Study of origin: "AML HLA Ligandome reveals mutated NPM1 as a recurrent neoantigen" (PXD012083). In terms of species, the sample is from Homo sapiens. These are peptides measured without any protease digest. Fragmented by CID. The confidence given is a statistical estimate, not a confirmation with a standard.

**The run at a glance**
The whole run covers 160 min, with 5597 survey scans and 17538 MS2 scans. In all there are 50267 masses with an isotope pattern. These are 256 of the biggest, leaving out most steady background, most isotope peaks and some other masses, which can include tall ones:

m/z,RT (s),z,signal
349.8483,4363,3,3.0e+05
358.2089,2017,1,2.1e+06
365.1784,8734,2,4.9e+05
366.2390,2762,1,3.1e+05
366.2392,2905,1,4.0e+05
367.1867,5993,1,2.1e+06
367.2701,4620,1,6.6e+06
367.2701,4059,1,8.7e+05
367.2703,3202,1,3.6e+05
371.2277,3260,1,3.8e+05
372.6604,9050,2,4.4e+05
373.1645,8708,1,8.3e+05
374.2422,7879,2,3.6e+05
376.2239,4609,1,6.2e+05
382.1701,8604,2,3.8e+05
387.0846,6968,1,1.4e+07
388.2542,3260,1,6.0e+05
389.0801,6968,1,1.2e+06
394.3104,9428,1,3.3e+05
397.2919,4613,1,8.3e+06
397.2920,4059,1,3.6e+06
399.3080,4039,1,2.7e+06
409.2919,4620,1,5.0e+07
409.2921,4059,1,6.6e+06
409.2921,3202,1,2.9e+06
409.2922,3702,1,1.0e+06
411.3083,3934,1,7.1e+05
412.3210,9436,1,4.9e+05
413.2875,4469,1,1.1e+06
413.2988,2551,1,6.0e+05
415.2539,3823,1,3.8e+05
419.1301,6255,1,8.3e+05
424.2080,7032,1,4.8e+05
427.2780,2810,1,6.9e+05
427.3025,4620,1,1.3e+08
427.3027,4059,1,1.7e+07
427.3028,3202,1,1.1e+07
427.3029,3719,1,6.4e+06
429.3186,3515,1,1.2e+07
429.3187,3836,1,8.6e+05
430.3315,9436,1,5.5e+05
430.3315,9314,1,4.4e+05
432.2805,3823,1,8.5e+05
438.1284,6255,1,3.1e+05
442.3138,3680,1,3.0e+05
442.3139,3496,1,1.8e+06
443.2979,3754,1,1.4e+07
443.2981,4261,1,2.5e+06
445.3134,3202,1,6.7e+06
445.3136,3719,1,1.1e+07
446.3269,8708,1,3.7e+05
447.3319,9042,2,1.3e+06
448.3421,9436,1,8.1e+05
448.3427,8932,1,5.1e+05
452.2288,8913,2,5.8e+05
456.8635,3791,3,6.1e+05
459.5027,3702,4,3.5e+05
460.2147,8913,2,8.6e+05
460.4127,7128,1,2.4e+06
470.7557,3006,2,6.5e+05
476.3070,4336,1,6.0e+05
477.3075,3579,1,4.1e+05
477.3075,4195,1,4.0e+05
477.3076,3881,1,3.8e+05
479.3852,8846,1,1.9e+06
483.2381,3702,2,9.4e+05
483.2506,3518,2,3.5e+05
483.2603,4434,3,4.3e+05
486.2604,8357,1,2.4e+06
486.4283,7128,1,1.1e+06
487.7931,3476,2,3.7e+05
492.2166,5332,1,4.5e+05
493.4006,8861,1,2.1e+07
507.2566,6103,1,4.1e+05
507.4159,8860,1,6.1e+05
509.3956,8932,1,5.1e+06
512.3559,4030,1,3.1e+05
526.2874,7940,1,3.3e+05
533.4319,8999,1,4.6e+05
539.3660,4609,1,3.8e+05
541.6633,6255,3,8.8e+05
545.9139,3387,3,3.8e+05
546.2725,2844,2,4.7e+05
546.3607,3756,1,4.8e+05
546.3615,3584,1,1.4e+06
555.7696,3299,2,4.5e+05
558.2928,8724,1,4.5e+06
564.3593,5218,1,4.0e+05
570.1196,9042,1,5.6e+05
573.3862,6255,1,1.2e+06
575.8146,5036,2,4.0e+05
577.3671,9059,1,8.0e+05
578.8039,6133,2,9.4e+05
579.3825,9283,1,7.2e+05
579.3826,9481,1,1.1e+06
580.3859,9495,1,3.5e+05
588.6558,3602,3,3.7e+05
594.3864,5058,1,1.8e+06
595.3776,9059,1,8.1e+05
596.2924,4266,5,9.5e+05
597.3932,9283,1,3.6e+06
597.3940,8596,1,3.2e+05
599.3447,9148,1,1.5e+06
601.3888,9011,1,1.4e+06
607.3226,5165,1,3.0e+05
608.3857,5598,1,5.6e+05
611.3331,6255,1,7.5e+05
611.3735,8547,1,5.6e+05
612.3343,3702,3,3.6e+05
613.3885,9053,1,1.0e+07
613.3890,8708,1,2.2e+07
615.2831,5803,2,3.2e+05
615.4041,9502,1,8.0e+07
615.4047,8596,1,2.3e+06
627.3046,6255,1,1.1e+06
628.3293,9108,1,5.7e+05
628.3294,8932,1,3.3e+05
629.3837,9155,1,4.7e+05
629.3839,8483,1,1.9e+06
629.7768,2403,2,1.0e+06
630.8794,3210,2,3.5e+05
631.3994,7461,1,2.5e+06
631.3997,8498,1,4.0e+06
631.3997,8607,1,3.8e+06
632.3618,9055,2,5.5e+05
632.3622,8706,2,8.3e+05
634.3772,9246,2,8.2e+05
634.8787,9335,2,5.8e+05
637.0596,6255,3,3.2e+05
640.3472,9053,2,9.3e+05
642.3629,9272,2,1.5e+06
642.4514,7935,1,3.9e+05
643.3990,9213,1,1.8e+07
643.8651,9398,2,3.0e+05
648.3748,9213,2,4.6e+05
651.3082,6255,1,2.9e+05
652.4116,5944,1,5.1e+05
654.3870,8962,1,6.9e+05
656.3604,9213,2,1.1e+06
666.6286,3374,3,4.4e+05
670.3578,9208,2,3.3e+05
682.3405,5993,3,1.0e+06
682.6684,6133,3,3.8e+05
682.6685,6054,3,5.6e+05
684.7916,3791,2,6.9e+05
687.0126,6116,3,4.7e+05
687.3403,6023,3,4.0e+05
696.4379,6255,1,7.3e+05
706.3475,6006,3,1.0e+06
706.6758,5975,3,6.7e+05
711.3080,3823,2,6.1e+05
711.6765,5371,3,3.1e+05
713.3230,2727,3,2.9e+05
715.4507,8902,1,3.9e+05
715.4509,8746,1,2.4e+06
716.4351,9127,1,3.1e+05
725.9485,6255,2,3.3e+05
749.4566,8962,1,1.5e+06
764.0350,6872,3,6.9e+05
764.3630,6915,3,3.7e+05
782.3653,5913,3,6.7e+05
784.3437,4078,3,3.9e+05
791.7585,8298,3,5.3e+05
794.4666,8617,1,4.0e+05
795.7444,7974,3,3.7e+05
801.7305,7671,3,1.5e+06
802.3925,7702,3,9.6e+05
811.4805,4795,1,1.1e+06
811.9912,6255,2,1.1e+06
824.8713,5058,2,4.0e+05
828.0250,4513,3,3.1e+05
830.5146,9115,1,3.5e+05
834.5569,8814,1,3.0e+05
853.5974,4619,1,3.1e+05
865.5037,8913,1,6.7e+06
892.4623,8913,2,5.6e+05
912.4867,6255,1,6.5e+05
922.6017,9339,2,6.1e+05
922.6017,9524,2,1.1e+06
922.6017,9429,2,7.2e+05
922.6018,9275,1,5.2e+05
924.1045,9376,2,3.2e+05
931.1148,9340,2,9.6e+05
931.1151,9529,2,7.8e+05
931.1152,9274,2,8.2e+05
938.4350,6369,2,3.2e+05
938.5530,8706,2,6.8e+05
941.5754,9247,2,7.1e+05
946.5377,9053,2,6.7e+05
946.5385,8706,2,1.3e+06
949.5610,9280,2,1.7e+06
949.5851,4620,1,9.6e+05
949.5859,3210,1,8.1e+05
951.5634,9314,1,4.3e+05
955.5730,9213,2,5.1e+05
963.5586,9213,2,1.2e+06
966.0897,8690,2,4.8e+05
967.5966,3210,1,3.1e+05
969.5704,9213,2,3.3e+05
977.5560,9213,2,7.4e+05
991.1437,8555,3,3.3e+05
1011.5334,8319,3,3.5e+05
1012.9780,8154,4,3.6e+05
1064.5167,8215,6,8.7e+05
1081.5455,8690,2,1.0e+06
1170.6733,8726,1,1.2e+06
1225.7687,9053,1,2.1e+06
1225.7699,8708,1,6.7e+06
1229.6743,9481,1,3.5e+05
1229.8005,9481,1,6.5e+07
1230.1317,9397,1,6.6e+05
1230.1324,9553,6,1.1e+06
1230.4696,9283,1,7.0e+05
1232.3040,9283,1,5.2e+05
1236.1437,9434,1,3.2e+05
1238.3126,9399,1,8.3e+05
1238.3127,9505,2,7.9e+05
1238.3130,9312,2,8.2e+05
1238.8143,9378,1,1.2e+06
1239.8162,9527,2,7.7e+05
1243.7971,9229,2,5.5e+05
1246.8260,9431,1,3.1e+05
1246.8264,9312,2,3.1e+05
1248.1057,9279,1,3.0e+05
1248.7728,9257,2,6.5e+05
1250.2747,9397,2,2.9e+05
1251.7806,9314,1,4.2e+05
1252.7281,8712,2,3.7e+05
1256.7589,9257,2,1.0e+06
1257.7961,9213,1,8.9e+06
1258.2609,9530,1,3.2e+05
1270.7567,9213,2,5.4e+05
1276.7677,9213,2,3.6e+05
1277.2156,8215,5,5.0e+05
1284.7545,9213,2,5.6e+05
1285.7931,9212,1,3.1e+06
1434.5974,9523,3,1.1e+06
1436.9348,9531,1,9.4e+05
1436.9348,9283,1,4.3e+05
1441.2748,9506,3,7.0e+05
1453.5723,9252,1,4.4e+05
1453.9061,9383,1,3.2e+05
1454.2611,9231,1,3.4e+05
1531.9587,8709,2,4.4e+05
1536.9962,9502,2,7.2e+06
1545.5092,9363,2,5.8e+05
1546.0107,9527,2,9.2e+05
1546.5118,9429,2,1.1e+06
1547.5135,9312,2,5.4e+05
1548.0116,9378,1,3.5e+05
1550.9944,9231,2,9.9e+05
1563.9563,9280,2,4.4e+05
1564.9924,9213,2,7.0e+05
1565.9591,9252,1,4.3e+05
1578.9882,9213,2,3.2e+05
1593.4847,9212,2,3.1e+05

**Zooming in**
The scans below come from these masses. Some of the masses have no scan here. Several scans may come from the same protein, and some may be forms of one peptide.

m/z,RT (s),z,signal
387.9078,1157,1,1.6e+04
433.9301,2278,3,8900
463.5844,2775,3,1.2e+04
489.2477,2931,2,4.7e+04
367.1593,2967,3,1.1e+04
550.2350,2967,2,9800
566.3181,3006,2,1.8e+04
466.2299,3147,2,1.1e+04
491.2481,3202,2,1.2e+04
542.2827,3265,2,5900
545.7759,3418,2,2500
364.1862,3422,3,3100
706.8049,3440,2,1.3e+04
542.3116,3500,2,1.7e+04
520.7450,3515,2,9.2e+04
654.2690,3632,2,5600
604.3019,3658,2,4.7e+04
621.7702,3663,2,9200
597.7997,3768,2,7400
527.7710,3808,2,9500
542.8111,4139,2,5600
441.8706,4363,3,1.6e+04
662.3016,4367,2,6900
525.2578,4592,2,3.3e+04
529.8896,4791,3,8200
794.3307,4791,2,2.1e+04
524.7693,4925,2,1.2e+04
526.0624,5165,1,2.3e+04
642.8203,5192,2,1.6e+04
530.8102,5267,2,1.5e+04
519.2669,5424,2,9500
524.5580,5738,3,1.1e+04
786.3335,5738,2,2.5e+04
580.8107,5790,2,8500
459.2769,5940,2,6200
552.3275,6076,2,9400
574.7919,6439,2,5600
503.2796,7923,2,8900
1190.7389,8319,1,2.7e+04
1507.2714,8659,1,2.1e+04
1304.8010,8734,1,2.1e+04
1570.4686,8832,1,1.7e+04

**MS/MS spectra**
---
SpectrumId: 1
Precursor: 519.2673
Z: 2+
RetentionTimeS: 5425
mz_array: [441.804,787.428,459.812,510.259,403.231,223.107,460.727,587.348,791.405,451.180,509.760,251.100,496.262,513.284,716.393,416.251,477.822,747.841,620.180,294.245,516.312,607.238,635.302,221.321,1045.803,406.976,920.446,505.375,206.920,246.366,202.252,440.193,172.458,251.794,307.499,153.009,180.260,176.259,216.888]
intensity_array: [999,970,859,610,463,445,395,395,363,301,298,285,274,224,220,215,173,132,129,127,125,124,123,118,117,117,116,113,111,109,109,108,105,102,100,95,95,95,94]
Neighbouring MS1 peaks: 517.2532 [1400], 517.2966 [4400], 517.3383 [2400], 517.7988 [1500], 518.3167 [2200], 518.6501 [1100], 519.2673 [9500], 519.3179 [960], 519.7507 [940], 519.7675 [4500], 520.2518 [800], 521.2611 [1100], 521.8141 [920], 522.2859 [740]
Ranked matches:
1. SYAEALREV (99%)
Explained peaks: a2 = 223.107, b2 = 251.100, y3 = 403.231, b4 = 451.180, b8 2+ = 460.727, parent-H2O 2+ = 510.259, y4 = 516.312, y5 = 587.348, b6 = 635.302, y6 = 716.393, y7 = 787.428, b7 = 791.405, b8 = 920.446

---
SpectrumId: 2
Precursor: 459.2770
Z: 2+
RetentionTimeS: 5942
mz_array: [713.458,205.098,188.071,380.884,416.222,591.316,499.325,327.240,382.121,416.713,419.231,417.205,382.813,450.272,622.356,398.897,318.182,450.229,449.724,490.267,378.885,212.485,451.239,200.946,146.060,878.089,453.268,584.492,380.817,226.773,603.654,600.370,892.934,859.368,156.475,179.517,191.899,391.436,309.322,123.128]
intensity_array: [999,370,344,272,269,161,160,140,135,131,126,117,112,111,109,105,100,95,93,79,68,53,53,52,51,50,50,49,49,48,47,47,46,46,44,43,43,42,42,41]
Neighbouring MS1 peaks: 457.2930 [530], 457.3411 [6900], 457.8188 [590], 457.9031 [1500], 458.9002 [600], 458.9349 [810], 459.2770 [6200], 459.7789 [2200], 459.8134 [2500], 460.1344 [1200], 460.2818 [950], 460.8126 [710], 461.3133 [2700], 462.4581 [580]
Ranked matches:
1. KVVTATLW (99%)
Explained peaks: y1 = 205.098, y2 = 318.182, b3 = 327.240, y3 = 419.231, parent-H2O 2+ = 450.272, y4 = 490.267, b5 = 499.325, y5 = 591.316, b6 = 600.370, b7 = 713.458

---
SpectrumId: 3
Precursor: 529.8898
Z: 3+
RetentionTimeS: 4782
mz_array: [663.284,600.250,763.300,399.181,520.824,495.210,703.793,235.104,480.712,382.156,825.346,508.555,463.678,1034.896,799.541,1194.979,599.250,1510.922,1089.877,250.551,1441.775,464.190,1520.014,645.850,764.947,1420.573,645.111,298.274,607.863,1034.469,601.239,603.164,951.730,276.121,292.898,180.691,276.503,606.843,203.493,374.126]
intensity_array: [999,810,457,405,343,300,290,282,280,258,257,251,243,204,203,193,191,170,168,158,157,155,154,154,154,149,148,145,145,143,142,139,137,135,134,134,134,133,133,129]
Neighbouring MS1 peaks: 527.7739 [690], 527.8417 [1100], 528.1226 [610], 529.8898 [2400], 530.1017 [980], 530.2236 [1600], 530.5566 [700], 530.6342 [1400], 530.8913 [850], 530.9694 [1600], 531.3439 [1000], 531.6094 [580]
Ranked matches:
1. DFQRDYYDRM[+15.9949]Y (99%)
Explained peaks: a2 = 235.104, y5 2+ = 382.156, parent-CH4SO 3+ = 508.555, y8 2+ = 599.250, y4 = 600.250, y9 2+ = 663.284, b10 2+ = 703.793, y5 = 763.300, b6 = 825.346

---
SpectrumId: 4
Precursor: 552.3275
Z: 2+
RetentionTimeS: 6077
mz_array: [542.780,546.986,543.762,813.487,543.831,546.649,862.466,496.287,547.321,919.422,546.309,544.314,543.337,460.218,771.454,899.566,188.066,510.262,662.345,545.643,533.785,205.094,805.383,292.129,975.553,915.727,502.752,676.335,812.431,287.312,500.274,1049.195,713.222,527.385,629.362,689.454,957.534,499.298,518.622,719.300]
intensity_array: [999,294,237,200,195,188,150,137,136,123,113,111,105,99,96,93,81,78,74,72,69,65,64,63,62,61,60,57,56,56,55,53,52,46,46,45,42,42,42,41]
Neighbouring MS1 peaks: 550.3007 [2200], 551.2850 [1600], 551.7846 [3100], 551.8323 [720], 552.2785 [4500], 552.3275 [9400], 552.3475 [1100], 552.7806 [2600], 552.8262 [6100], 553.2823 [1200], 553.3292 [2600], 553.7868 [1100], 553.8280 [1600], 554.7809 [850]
Ranked matches:
1. KISLISEKW (90%)
Explained peaks: y1 = 205.094, y5 = 662.345, b7 = 771.454, y7 = 862.466, b8 = 899.566, y8-H2O = 957.534, y8 = 975.553

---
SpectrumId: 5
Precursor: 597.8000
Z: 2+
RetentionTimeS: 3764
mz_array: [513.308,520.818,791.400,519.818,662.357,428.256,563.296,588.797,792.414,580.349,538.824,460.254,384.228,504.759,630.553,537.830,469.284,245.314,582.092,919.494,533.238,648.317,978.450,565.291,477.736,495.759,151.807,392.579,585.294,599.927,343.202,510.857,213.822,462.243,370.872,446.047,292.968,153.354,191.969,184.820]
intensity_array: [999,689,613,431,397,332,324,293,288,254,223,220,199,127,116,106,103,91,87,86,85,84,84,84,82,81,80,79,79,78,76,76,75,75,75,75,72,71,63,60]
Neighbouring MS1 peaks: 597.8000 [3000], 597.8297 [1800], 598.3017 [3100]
Ranked matches:
1. SGMKEVTRTW (99%)
Explained peaks: y7 2+ = 460.254, y3 = 462.243, b9 2+ = 495.759, b5 = 533.238, y4 = 563.296, parent-H2O 2+ = 588.797, y5 = 662.357, y6 = 791.400, y7 = 919.494

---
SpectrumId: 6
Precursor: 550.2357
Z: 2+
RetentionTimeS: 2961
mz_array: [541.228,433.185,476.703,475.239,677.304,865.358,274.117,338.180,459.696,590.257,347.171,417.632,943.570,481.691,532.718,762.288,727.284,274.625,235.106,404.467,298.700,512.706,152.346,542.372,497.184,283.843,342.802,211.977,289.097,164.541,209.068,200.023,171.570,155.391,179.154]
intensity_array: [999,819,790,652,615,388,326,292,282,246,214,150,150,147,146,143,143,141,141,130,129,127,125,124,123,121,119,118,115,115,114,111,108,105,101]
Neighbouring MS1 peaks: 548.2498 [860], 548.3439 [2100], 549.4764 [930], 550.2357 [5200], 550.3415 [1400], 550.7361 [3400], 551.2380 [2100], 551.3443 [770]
Ranked matches:
1. FSGMSDHRY (99%)
Explained peaks: b2 = 235.106, b3-H2O = 274.117, y2 = 338.180, y7 2+ = 433.185, b8 2+ = 459.696, y3 = 475.239, y8 2+ = 476.703, parent-H2O 2+ = 541.228, y4 = 590.257, y5 = 677.304, b7 = 762.288, y7 = 865.358

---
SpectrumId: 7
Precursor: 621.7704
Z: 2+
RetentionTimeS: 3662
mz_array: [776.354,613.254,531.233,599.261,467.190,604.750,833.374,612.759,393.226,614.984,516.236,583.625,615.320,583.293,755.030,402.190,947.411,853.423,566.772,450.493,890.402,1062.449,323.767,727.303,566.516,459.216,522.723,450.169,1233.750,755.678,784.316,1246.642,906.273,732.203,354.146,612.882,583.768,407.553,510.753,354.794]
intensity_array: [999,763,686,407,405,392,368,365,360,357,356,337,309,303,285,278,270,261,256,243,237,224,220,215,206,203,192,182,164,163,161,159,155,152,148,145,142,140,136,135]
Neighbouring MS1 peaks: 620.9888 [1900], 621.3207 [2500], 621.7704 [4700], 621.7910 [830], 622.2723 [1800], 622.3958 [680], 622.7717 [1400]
Ranked matches:
1. RNMGGPYGGGNY (99%)
Explained peaks: b3 = 402.190, y5-NH3 = 450.169, b4 = 459.216, y5 = 467.190, b5 = 516.236, b11-NH3 2+ = 522.723, b11 2+ = 531.233, parent-H2O 2+ = 612.759, parent-NH3 2+ = 613.254, y7 = 727.303, b7 = 776.354, y8 = 784.316, b8 = 833.374, b9 = 890.402, b10 = 947.411

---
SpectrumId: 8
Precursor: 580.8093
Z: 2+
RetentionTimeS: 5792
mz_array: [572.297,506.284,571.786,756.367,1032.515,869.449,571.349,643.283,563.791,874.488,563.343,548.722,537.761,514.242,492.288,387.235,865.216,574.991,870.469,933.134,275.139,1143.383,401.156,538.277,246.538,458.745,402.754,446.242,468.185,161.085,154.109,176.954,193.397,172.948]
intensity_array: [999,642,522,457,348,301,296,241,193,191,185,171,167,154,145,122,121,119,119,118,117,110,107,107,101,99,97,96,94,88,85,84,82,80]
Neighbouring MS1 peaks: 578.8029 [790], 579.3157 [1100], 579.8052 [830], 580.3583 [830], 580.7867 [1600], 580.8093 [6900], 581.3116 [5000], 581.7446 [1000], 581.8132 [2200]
Ranked matches:
1. KYIIELNHM (99%)
Explained peaks: b2-NH3 = 275.139, b3-H2O = 387.235, y3 = 401.156, b8 2+ = 506.284, y4 = 514.242, parent-NH3 2+ = 572.297, y5 = 643.283, y6 = 756.367, y7 = 869.449, b7 = 874.488, y8 = 1032.515

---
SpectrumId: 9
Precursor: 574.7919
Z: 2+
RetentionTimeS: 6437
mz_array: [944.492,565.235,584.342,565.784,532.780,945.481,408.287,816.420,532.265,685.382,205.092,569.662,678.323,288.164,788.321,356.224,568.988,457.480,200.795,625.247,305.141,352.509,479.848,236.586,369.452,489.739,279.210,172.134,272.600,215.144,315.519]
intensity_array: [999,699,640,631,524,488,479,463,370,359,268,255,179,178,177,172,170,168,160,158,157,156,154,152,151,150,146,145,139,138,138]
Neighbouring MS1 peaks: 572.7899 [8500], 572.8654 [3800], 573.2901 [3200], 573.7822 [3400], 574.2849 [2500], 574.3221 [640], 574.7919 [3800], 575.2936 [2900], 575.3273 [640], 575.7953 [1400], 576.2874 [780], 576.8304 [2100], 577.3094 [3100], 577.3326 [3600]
Ranked matches:
1. KVQDITMQW (99%)
Explained peaks: y1 = 205.092, b3 = 356.224, y4 = 565.235, parent-H2O 2+ = 565.784, b5 = 584.342, y5 = 678.323, b6 = 685.382, b7 = 816.420, b8 = 944.492

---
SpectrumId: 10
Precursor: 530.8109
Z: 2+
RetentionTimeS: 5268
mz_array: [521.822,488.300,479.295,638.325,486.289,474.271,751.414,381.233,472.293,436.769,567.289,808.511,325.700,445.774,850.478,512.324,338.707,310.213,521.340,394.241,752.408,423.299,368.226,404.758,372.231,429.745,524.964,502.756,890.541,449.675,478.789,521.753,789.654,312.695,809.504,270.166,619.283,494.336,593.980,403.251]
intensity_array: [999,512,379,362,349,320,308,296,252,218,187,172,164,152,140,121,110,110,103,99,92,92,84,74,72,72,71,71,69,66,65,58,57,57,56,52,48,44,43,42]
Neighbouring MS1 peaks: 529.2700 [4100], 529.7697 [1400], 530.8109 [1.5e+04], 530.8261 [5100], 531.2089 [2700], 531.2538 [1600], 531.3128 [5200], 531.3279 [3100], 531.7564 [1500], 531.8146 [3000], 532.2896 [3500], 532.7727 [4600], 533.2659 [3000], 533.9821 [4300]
Ranked matches:
1. LPVLASRAYA (99%)
Explained peaks: b3 = 310.213, b8 2+ = 404.758, b4 = 423.299, y9 2+ = 474.271, b9 2+ = 486.289, b5 = 494.336, y5 = 567.289, y6 = 638.325, y7 = 751.414, b8 = 808.511, y8 = 850.478

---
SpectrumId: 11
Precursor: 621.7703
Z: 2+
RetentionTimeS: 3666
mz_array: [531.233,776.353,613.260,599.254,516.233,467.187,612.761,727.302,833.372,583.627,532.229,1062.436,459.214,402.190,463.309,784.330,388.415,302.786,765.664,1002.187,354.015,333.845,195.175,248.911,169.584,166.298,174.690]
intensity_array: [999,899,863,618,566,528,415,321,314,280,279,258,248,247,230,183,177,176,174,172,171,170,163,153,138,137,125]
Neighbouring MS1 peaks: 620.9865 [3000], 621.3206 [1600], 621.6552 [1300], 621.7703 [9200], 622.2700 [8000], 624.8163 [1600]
The same precursor as scan 7 and at about the same time. The peaks in common include scan 7's b4, b5, b7, b8, b11 2+, y5, y7 and y8.
Ranked matches:
1. RNMGGPYGGGNY (99%)
Explained peaks: b3 = 402.190, b4 = 459.214, y5 = 467.187, b5 = 516.233, b11 2+ = 531.233, parent-H2O 2+ = 612.761, parent-NH3 2+ = 613.260, y7 = 727.302, b7 = 776.353, y8 = 784.330, b8 = 833.372

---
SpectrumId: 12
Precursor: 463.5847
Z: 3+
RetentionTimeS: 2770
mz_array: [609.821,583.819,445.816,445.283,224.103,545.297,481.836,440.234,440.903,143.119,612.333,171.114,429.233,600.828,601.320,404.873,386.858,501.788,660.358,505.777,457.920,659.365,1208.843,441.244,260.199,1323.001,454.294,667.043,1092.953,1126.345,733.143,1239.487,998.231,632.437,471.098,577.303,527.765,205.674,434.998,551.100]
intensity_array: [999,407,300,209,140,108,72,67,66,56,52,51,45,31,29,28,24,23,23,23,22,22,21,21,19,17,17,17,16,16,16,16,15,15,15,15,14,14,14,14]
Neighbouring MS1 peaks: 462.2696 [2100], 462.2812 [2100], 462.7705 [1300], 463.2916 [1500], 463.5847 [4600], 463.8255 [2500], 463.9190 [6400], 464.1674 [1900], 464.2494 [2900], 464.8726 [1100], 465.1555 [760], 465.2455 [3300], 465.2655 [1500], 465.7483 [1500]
Ranked matches:
1. AVESRVTQEEIK (90%)
Explained peaks: a2 = 143.119, b2 = 171.114, y2 = 260.199, parent-NH3 3+ = 457.920, y8 2+ = 501.788, y9 2+ = 545.297, y10-H2O 2+ = 600.828, y10-NH3 2+ = 601.320, y10 2+ = 609.821, y11 2+ = 659.365

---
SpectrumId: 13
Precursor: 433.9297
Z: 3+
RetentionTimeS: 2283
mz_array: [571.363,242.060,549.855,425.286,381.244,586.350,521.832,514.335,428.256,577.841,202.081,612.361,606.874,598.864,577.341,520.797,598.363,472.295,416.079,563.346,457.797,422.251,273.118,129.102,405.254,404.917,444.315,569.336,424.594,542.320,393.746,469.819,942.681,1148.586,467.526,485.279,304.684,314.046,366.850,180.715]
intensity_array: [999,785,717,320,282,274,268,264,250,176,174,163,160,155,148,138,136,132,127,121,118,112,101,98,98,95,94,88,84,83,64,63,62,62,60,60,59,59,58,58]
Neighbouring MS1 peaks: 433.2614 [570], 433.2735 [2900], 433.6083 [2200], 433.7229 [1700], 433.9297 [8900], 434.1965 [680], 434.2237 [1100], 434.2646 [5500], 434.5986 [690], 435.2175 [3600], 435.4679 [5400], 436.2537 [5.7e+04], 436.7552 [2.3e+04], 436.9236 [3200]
Ranked matches:
1. SNALKRGEIIAK (99%)
Explained peaks: y1-H2O = 129.102, b2 = 202.081, b3 = 273.118, y7 2+ = 393.746, y11 3+ = 404.917, y11 3+ M+1 = 405.254, parent-NH3 3+ = 428.256, y4 = 444.315, y8 2+ = 457.797, b9 2+ = 485.279, y9 2+ = 514.335, y10 2+ = 549.855, b11 2+ = 577.341, b11 2+ M+1 = 577.841, y11-NH3 2+ = 598.363, y11-NH3 2+ M+1 = 598.864, y11 2+ = 606.874, y6-H2O = 612.361

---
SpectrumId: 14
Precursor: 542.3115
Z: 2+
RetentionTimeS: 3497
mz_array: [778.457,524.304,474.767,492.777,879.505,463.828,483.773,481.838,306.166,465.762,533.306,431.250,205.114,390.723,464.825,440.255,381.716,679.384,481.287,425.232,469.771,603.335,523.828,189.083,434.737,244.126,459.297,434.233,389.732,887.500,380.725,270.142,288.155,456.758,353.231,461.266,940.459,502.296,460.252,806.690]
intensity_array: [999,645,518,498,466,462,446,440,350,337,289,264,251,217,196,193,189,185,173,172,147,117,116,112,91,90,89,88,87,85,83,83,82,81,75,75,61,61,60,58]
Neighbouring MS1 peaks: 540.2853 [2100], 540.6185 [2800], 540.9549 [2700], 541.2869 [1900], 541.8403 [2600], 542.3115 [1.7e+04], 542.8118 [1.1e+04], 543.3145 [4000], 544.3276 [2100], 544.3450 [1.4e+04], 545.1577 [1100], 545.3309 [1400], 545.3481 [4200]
Ranked matches:
1. VPRQPTVTSV (99%)
Explained peaks: y3-H2O = 288.155, y3 = 306.166, b3 = 353.231, b7-H2O 2+ = 380.725, b7 2+ = 389.732, b8-H2O 2+ = 431.250, b8 2+ = 440.255, b9-H2O 2+ = 474.767, b4 = 481.287, b9 2+ = 483.773, y9 2+ = 492.777, parent-H2O 2+ = 533.306, y6 = 603.335, b6 = 679.384, b7 = 778.457, b8 = 879.505, y8 = 887.500

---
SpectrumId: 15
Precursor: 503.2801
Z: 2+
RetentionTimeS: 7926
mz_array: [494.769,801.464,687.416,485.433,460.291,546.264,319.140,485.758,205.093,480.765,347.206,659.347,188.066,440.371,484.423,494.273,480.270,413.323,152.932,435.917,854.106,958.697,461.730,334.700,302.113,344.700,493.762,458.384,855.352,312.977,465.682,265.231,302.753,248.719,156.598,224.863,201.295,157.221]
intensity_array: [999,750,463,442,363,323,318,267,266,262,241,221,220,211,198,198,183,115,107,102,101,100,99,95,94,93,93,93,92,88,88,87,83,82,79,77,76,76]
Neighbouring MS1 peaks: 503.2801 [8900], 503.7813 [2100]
Ranked matches:
1. KAFLGGLNW (99%)
Explained peaks: y1 = 205.093, y2-NH3 = 302.113, y2 = 319.140, b3 = 347.206, b4 = 460.291, parent-H2O 2+ = 494.273, parent-NH3 2+ = 494.769, y5 = 546.264, y6 = 659.347, b7 = 687.416, b8 = 801.464

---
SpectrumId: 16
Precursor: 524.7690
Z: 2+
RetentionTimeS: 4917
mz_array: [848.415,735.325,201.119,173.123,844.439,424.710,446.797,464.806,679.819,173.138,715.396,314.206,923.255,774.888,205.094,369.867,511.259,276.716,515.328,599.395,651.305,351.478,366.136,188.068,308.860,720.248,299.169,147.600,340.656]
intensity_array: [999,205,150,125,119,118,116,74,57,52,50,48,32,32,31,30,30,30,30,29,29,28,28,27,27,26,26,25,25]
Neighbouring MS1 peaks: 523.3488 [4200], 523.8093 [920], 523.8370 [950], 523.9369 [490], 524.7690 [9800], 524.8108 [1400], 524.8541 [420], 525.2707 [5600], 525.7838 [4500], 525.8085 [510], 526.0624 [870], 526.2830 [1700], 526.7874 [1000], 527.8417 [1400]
Ranked matches:
1. TVLGKSEEW (99%)
Explained peaks: y1 = 205.094, b3 = 314.206, y7 2+ = 424.710, b7 = 715.396, y6 = 735.325, b8 = 844.439, y7 = 848.415

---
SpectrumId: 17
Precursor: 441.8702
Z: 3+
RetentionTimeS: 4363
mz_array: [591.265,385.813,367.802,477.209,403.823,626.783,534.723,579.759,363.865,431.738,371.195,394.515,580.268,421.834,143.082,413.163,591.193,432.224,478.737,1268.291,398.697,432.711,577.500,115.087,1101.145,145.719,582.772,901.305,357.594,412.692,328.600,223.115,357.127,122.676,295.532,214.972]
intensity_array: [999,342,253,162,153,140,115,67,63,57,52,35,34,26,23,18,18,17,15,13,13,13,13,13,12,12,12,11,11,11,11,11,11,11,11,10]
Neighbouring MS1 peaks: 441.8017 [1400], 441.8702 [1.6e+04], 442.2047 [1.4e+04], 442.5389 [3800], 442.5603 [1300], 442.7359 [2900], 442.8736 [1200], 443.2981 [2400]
Ranked matches:
1. AALDERYHSDF (99%)
Explained peaks: a2 = 115.087, b2 = 143.082, b4 = 371.195, y9 3+ = 394.515, y6 2+ = 412.692, y7 2+ = 477.209, b8 2+ = 478.737, y8 2+ = 534.723, b10 2+ = 579.759, y9 2+ = 591.265, y10 2+ = 626.783

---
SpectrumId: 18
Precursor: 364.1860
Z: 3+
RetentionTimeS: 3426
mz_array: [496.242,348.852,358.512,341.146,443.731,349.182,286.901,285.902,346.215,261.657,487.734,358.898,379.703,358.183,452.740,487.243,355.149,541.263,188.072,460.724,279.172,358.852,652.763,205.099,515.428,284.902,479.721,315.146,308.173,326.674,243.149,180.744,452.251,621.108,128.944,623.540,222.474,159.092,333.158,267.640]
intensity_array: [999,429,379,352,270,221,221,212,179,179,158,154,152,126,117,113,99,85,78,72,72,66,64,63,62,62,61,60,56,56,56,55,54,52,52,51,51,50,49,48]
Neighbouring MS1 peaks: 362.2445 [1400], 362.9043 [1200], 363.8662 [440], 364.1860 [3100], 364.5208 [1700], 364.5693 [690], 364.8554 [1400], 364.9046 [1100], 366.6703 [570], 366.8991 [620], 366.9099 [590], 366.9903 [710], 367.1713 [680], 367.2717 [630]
Ranked matches:
1. VAHELAHQW (99%)
Explained peaks: Imm-W = 159.092, y1 = 205.099, b3 = 308.173, y2-H2O = 315.146, y2 = 333.158, parent-H2O 3+ = 358.183, parent-NH3 3+ = 358.512, b7 2+ = 379.703, b8 2+ = 443.731, y7 2+ = 460.724, y8-H2O 2+ = 487.243, y8-NH3 2+ = 487.734, y8 2+ = 496.242

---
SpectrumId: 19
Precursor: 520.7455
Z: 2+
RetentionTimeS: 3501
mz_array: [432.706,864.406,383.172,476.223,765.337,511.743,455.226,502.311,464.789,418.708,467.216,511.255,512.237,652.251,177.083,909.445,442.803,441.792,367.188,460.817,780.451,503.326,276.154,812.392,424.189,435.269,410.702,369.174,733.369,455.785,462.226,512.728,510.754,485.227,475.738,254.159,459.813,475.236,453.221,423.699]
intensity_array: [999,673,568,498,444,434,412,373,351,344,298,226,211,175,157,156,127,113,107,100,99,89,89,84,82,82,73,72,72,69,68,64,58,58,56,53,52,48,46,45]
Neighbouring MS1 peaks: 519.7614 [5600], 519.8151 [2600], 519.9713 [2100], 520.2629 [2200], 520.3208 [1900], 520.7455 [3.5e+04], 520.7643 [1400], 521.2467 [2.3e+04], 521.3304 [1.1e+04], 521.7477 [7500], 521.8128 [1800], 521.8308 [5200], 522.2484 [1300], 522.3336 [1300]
Ranked matches:
1. MPNGDHIVSA (99%)
Explained peaks: y3 = 276.154, b7 2+ = 383.172, b8-H2O 2+ = 423.699, b8-NH3 2+ = 424.189, b8 2+ = 432.706, y9 2+ = 455.226, b9-H2O 2+ = 467.216, b9 2+ = 476.223, parent-H2O 2+ = 511.743, parent-NH3 2+ = 512.237, b6 = 652.251, b7 = 765.337, y8 = 812.392, b8 = 864.406, y9 = 909.445

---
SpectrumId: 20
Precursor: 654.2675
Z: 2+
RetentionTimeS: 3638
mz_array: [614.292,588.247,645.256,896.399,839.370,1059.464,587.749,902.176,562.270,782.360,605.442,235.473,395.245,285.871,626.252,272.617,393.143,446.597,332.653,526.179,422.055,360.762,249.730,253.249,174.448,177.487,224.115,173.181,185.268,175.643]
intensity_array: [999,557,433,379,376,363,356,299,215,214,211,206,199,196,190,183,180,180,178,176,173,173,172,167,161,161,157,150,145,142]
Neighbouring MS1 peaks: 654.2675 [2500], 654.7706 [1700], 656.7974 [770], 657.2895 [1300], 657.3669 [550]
Ranked matches:
1. RGAYGGGYGGYDD (99%)
Explained peaks: int GGYD = 393.143, y5 = 526.179, b6 = 562.270, b12 2+ = 587.749, parent-H2O 2+ = 645.256, b8 = 782.360, b9 = 839.370, b10 = 896.399, b11 = 1059.464

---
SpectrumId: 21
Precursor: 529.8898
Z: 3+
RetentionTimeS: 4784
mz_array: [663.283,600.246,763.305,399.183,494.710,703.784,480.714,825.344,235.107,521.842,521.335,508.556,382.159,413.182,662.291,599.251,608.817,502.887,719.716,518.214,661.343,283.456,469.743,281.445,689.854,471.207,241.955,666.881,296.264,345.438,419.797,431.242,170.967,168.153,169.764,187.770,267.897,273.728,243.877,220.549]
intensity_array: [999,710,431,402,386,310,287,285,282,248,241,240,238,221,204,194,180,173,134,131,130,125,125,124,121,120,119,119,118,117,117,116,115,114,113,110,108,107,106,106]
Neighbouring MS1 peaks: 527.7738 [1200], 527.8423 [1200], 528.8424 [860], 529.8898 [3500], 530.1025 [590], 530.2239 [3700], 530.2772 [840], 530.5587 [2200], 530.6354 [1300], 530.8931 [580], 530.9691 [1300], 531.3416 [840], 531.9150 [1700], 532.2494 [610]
The same precursor as scan 3 and at about the same time. The peaks in common include that scan's b6, b10 2+, y4, y5, y5 2+, y8 2+ and y9 2+.
Ranked matches:
1. DFQRDYYDRM[+15.9949]Y (99%)
Explained peaks: a2 = 235.107, y5 2+ = 382.159, b6 2+ = 413.182, b7 2+ = 494.710, parent-CH4SO 3+ = 508.556, y8 2+ = 599.251, y4 = 600.246, b5 = 662.291, y9 2+ = 663.283, b10 2+ = 703.784, y5 = 763.305, b6 = 825.344

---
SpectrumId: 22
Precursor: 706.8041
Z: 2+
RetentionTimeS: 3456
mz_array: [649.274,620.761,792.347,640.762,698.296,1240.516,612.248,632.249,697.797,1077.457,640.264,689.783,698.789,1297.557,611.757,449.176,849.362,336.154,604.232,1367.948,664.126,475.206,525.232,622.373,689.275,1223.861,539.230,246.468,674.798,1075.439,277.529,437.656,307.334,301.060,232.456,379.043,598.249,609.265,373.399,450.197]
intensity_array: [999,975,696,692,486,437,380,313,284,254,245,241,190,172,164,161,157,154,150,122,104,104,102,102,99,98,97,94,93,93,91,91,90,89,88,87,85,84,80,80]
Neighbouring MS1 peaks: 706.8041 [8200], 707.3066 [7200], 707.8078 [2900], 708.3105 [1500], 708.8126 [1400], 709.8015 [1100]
Ranked matches:
1. RNM[+15.9949]GGPYGGGNYGP (99%)
Explained peaks: y3 = 336.154, y4 = 450.197, b4 = 475.206, b11 2+ = 539.230, y7-NH3 = 604.232, b12-H2O 2+ = 611.757, b6-NH3 = 612.248, b12 2+ = 620.761, b13-H2O 2+ = 640.264, b13-NH3 2+ = 640.762, b13 2+ = 649.274, parent-H2O 2+ = 697.797, parent-NH3 2+ = 698.296, b7 = 792.347, b8 = 849.362, b11 = 1077.457, b12 = 1240.516, b13 = 1297.557

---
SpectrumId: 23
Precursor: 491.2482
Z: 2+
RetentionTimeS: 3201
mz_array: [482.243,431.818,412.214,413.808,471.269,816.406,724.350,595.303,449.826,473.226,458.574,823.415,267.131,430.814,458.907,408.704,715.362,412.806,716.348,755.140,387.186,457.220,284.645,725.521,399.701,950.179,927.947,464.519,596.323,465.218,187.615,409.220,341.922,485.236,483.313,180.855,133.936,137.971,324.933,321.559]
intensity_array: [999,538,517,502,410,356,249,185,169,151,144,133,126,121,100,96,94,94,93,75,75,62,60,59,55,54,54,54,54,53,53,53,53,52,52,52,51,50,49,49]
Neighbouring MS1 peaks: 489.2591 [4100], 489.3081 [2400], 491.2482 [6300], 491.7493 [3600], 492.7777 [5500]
Ranked matches:
1. GTVEKEATF (99%)
Explained peaks: y2 = 267.131, b4 = 387.186, b8-H2O 2+ = 399.701, b8 2+ = 408.704, y7 2+ = 412.214, parent-H2O 2+ = 482.243, y5 = 595.303, b7 = 715.362, y6 = 724.350, b8 = 816.406, y7 = 823.415

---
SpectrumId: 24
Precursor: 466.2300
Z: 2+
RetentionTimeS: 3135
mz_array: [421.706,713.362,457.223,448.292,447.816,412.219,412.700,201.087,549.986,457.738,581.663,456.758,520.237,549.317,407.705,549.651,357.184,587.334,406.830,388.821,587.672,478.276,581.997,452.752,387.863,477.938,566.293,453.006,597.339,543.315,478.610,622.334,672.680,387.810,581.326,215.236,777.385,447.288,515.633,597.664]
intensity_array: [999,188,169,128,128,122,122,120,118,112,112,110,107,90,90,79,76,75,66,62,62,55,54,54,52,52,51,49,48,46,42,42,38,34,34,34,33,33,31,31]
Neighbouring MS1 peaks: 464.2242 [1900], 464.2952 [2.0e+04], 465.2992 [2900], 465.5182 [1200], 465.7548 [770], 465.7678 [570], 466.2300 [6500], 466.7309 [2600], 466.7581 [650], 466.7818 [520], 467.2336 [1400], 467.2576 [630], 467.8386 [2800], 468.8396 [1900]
Ranked matches:
1. GPKEPGFEA (99%)
Explained peaks: y2-H2O = 201.087, b7 2+ = 357.184, b4 = 412.219, b8-H2O 2+ = 412.700, b8 2+ = 421.706, parent-H2O 2+ = 457.223, y5 = 520.237, b6 = 566.293, b7 = 713.362, y7 = 777.385

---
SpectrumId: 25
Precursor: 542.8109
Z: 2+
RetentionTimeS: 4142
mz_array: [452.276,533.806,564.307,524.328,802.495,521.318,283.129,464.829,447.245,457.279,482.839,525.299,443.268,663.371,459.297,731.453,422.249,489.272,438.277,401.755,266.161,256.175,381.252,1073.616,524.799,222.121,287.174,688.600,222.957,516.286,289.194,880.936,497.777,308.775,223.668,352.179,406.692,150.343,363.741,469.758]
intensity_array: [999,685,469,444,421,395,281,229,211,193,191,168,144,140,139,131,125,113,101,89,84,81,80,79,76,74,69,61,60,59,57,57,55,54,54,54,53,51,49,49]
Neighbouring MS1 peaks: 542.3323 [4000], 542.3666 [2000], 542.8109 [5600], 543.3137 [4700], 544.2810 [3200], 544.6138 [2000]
Ranked matches:
1. KHGVVPLATY (99%)
Explained peaks: b2 = 266.161, y2 = 283.129, int VPLA = 381.252, b8 2+ = 401.755, b4 = 422.249, b9-H2O 2+ = 443.268, b9 2+ = 452.276, y9-H2O 2+ = 469.758, b5 = 521.318, parent-H2O 2+ = 533.806, y5 = 564.307, y6 = 663.371, b7 = 731.453, b8 = 802.495

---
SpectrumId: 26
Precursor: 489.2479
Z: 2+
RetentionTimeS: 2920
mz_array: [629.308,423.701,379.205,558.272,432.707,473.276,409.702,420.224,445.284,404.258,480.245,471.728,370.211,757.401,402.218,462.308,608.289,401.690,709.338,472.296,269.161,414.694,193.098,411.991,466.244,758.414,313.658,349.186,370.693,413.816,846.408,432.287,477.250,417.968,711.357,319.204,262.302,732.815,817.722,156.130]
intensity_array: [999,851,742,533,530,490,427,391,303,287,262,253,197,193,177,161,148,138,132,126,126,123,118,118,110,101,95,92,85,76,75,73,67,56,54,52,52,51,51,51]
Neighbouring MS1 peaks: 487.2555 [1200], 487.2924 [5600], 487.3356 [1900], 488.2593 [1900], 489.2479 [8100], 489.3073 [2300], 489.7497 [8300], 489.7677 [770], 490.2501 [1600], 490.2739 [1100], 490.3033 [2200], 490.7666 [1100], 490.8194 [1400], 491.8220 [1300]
Ranked matches:
1. GYKAGMTHI (99%)
Explained peaks: a2 = 193.098, y2 = 269.161, b3 = 349.186, y3 = 370.211, y7-NH3 2+ = 370.693, y7 2+ = 379.205, b4-H2O = 402.218, b8-H2O 2+ = 414.694, b4 = 420.224, b8 2+ = 423.701, b5 = 477.250, parent-H2O 2+ = 480.245, y5 = 558.272, b6 = 608.289, y6 = 629.308, b7 = 709.338, y7 = 757.401, b8 = 846.408

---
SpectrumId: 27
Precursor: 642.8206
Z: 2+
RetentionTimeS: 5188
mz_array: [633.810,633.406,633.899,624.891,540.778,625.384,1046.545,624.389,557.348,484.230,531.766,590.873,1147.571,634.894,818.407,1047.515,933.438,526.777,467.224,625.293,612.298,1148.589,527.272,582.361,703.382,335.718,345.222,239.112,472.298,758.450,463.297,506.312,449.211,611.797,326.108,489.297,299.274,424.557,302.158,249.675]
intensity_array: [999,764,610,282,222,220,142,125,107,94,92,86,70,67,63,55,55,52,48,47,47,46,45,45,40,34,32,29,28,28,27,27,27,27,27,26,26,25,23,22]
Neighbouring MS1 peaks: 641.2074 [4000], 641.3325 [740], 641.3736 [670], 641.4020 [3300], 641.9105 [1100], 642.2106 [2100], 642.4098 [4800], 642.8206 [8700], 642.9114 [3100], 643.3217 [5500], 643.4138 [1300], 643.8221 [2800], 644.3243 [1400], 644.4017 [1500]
Ranked matches:
1. HTLDDRTQLW (99%)
Explained peaks: b2 = 239.112, b4-H2O = 449.211, b4 = 467.224, b8 2+ = 484.230, b9-H2O 2+ = 531.766, b9 2+ = 540.778, parent-H2O 2+ = 633.810, y5 = 703.382, y6 = 818.407, y7 = 933.438, y8 = 1046.545, y9 = 1147.571

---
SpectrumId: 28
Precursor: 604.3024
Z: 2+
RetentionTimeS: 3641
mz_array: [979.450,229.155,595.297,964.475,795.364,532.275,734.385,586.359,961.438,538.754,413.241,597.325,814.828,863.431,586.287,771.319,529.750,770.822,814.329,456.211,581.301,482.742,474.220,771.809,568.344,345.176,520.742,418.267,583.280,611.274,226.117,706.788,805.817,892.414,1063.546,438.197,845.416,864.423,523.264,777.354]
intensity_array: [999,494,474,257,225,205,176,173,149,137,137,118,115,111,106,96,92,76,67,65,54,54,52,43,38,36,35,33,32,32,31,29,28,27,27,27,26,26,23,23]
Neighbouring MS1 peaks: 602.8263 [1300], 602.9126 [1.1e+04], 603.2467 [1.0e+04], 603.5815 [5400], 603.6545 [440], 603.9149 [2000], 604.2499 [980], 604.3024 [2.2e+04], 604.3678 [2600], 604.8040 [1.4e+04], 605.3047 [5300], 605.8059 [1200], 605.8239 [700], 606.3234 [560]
Ranked matches:
1. GSVTEHPSPSPL (99%)
Explained peaks: b3-H2O = 226.117, y2 = 229.155, b4 = 345.176, y4 = 413.241, b5-H2O = 456.211, b5 = 474.220, y9 2+ = 482.742, b11-H2O 2+ = 529.750, y10 2+ = 532.275, b11 2+ = 538.754, a6 = 583.280, parent-H2O 2+ = 595.297, y6 = 597.325, b6 = 611.274, y7 = 734.385, b8-H2O = 777.354, b8 = 795.364, y8-H2O = 845.416, y8 = 863.431, a9 = 864.423, b9 = 892.414, b10-H2O = 961.438, y9 = 964.475, b10 = 979.450, y10 = 1063.546

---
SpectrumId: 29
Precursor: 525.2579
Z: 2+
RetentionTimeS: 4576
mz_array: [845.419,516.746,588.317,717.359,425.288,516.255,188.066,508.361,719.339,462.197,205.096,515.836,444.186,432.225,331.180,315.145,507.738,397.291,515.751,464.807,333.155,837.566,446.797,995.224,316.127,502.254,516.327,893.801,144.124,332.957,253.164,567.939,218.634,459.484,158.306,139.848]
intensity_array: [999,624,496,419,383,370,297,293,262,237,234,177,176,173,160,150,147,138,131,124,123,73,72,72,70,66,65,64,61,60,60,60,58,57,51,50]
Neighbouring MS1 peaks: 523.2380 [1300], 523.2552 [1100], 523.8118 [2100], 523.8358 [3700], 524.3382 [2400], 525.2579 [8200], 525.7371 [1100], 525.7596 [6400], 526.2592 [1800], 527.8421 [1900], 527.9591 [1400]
Ranked matches:
1. KAMTGVEQW (99%)
Explained peaks: y1 = 205.096, y2-H2O = 315.145, y2-NH3 = 316.127, b3 = 331.180, y2 = 333.155, b4 = 432.225, y3-H2O = 444.186, y3 = 462.197, parent-H2O 2+ = 516.255, parent-NH3 2+ = 516.746, b6 = 588.317, b7 = 717.359, y6 = 719.339, b8 = 845.419

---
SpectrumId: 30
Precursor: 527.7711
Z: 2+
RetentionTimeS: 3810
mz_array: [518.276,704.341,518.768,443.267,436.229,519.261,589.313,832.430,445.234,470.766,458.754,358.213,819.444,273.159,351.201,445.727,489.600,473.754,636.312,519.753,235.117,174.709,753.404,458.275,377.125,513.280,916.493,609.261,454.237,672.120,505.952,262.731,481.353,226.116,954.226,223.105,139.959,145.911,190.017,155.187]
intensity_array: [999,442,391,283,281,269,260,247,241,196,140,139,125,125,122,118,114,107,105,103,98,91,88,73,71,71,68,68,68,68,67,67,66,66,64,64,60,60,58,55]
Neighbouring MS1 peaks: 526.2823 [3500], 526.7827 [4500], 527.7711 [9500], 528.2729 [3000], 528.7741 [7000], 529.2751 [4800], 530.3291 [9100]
Ranked matches:
1. RTLSMDKGF (99%)
Explained peaks: y2 = 223.105, y3 = 351.201, b8-H2O 2+ = 436.229, b8 2+ = 445.234, b4 = 458.275, parent-H2O 2+ = 518.768, parent-NH3 2+ = 519.261, b5 = 589.313, b6 = 704.341, b7 = 832.430

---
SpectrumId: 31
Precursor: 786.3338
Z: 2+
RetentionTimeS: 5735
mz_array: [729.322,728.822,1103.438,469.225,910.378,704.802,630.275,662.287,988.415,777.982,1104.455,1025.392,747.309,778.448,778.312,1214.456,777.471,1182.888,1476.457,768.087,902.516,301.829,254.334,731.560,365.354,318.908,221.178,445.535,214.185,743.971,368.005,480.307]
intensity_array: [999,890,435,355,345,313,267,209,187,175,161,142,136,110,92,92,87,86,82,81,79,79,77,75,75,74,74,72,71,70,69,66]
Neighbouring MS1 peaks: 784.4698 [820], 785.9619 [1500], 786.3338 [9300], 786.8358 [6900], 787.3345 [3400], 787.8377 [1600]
Ranked matches:
1. DFQRDYYDRMY (99%)
Explained peaks: y3 = 469.225, b9 2+ = 630.275, b5 = 662.287, y10 2+ = 728.822, y10 2+ M+1 = 729.322, y5 = 747.309, y6 = 910.378, b7 = 988.415, y7 = 1025.392, b8 = 1103.438

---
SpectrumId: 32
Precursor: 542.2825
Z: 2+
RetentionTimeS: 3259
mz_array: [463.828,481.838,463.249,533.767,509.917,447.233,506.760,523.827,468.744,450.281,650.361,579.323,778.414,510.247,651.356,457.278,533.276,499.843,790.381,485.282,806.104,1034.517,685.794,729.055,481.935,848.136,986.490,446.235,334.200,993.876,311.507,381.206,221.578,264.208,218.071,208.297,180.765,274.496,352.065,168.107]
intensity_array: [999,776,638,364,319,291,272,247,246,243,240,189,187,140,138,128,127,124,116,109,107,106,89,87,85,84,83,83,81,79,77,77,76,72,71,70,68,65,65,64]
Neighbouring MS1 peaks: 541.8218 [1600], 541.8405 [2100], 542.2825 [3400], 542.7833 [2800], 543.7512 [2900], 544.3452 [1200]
Ranked matches:
1. ASFQAERKF (99%)
Explained peaks: y3 = 450.281, y7 2+ = 463.249, int AERK = 485.282, y8 2+ = 506.760, parent-H2O 2+ = 533.276, parent-NH3 2+ = 533.767, y4 = 579.323, y5 = 650.361, y6 = 778.414, b7 = 790.381

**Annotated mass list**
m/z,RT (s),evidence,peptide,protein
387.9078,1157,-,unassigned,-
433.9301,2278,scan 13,SNALKRGEIIAK,HNRNPM
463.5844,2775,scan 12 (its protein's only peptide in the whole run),AVESRVTQEEIK,SAP18 (rests on one peptide)
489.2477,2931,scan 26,GYKAGMTHI,RPL3
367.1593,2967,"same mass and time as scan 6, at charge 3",FSGMSDHRY,HNRNPH1 (or a close relative)
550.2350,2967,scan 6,FSGMSDHRY,HNRNPH1 (or a close relative)
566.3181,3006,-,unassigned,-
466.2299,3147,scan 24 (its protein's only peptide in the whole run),GPKEPGFEA,TNRC18 (rests on one peptide)
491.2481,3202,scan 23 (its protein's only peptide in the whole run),GTVEKEATF,CSDE1 (rests on one peptide)
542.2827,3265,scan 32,ASFQAERKF,KDM4B
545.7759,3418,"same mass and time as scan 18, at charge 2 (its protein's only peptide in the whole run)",VAHELAHQW,ERAP1 (rests on one peptide)
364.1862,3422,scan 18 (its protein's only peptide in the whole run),VAHELAHQW,ERAP1 (rests on one peptide)
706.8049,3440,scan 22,RNM[+15.9949]GGPYGGGNYGP,HNRNPA2B1
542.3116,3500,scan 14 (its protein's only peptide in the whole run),VPRQPTVTSV,PDLIM5 (rests on one peptide)
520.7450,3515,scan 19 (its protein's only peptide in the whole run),MPNGDHIVSA,PAFAH1B1 (rests on one peptide)
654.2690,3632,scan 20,RGAYGGGYGGYDD,HNRNPH1 (or a close relative)
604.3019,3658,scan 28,GSVTEHPSPSPL,HNRNPC
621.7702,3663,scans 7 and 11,RNMGGPYGGGNY,HNRNPA2B1
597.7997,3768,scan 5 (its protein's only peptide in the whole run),SGMKEVTRTW,TMEM38B (rests on one peptide)
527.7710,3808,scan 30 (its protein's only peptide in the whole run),RTLSMDKGF,PFKL (rests on one peptide)
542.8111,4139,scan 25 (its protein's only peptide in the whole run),KHGVVPLATY,RPL21 (rests on one peptide)
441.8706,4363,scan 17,AALDERYHSDF,SAFB
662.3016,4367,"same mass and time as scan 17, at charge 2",AALDERYHSDF,SAFB
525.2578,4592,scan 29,KAMTGVEQW,CCT3
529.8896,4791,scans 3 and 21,DFQRDYYDRM[+15.9949]Y,HNRNPC
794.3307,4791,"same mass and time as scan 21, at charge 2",DFQRDYYDRM[+15.9949]Y,HNRNPC
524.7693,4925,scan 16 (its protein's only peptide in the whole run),TVLGKSEEW,PLIN3 (rests on one peptide)
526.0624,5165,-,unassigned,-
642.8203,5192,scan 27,HTLDDRTQLW,SRRT
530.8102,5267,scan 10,LPVLASRAYA,TPSB2 (or a close relative)
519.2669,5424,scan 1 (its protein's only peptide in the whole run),SYAEALREV,ATP6V1B2 (or a close relative) (rests on one peptide)
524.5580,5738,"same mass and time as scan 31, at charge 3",DFQRDYYDRMY,HNRNPC
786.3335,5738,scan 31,DFQRDYYDRMY,HNRNPC
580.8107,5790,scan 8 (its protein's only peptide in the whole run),KYIIELNHM,YPEL3 (rests on one peptide)
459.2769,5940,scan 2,KVVTATLW,RPA1
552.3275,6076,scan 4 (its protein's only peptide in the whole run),KISLISEKW,IKBIP (rests on one peptide)
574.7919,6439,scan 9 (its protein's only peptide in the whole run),KVQDITMQW,GLE1 (rests on one peptide)
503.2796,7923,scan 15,KAFLGGLNW,CHD1
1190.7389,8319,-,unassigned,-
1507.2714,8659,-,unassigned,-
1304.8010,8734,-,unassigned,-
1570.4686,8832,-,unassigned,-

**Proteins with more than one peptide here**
- Scans 3, 21, 28 and 31: 2 peptides of Heterogeneous nuclear ribonucleoproteins C1/C2 (HNRNPC, P07910). These scans cover residues 106-117 and 127-137 of its 306 residues.
- Scans 6 and 20: 2 peptides of Heterogeneous nuclear ribonucleoprotein H (HNRNPH1, P31943). These scans cover residues 233-245 and 268-276 of its 449 residues. Each could also come from a close relative.
- Scans 7, 11 and 22: 2 peptides of Heterogeneous nuclear ribonucleoproteins A2/B1 (HNRNPA2B1, P22626). These scans cover residues 325-338 of its 353 residues.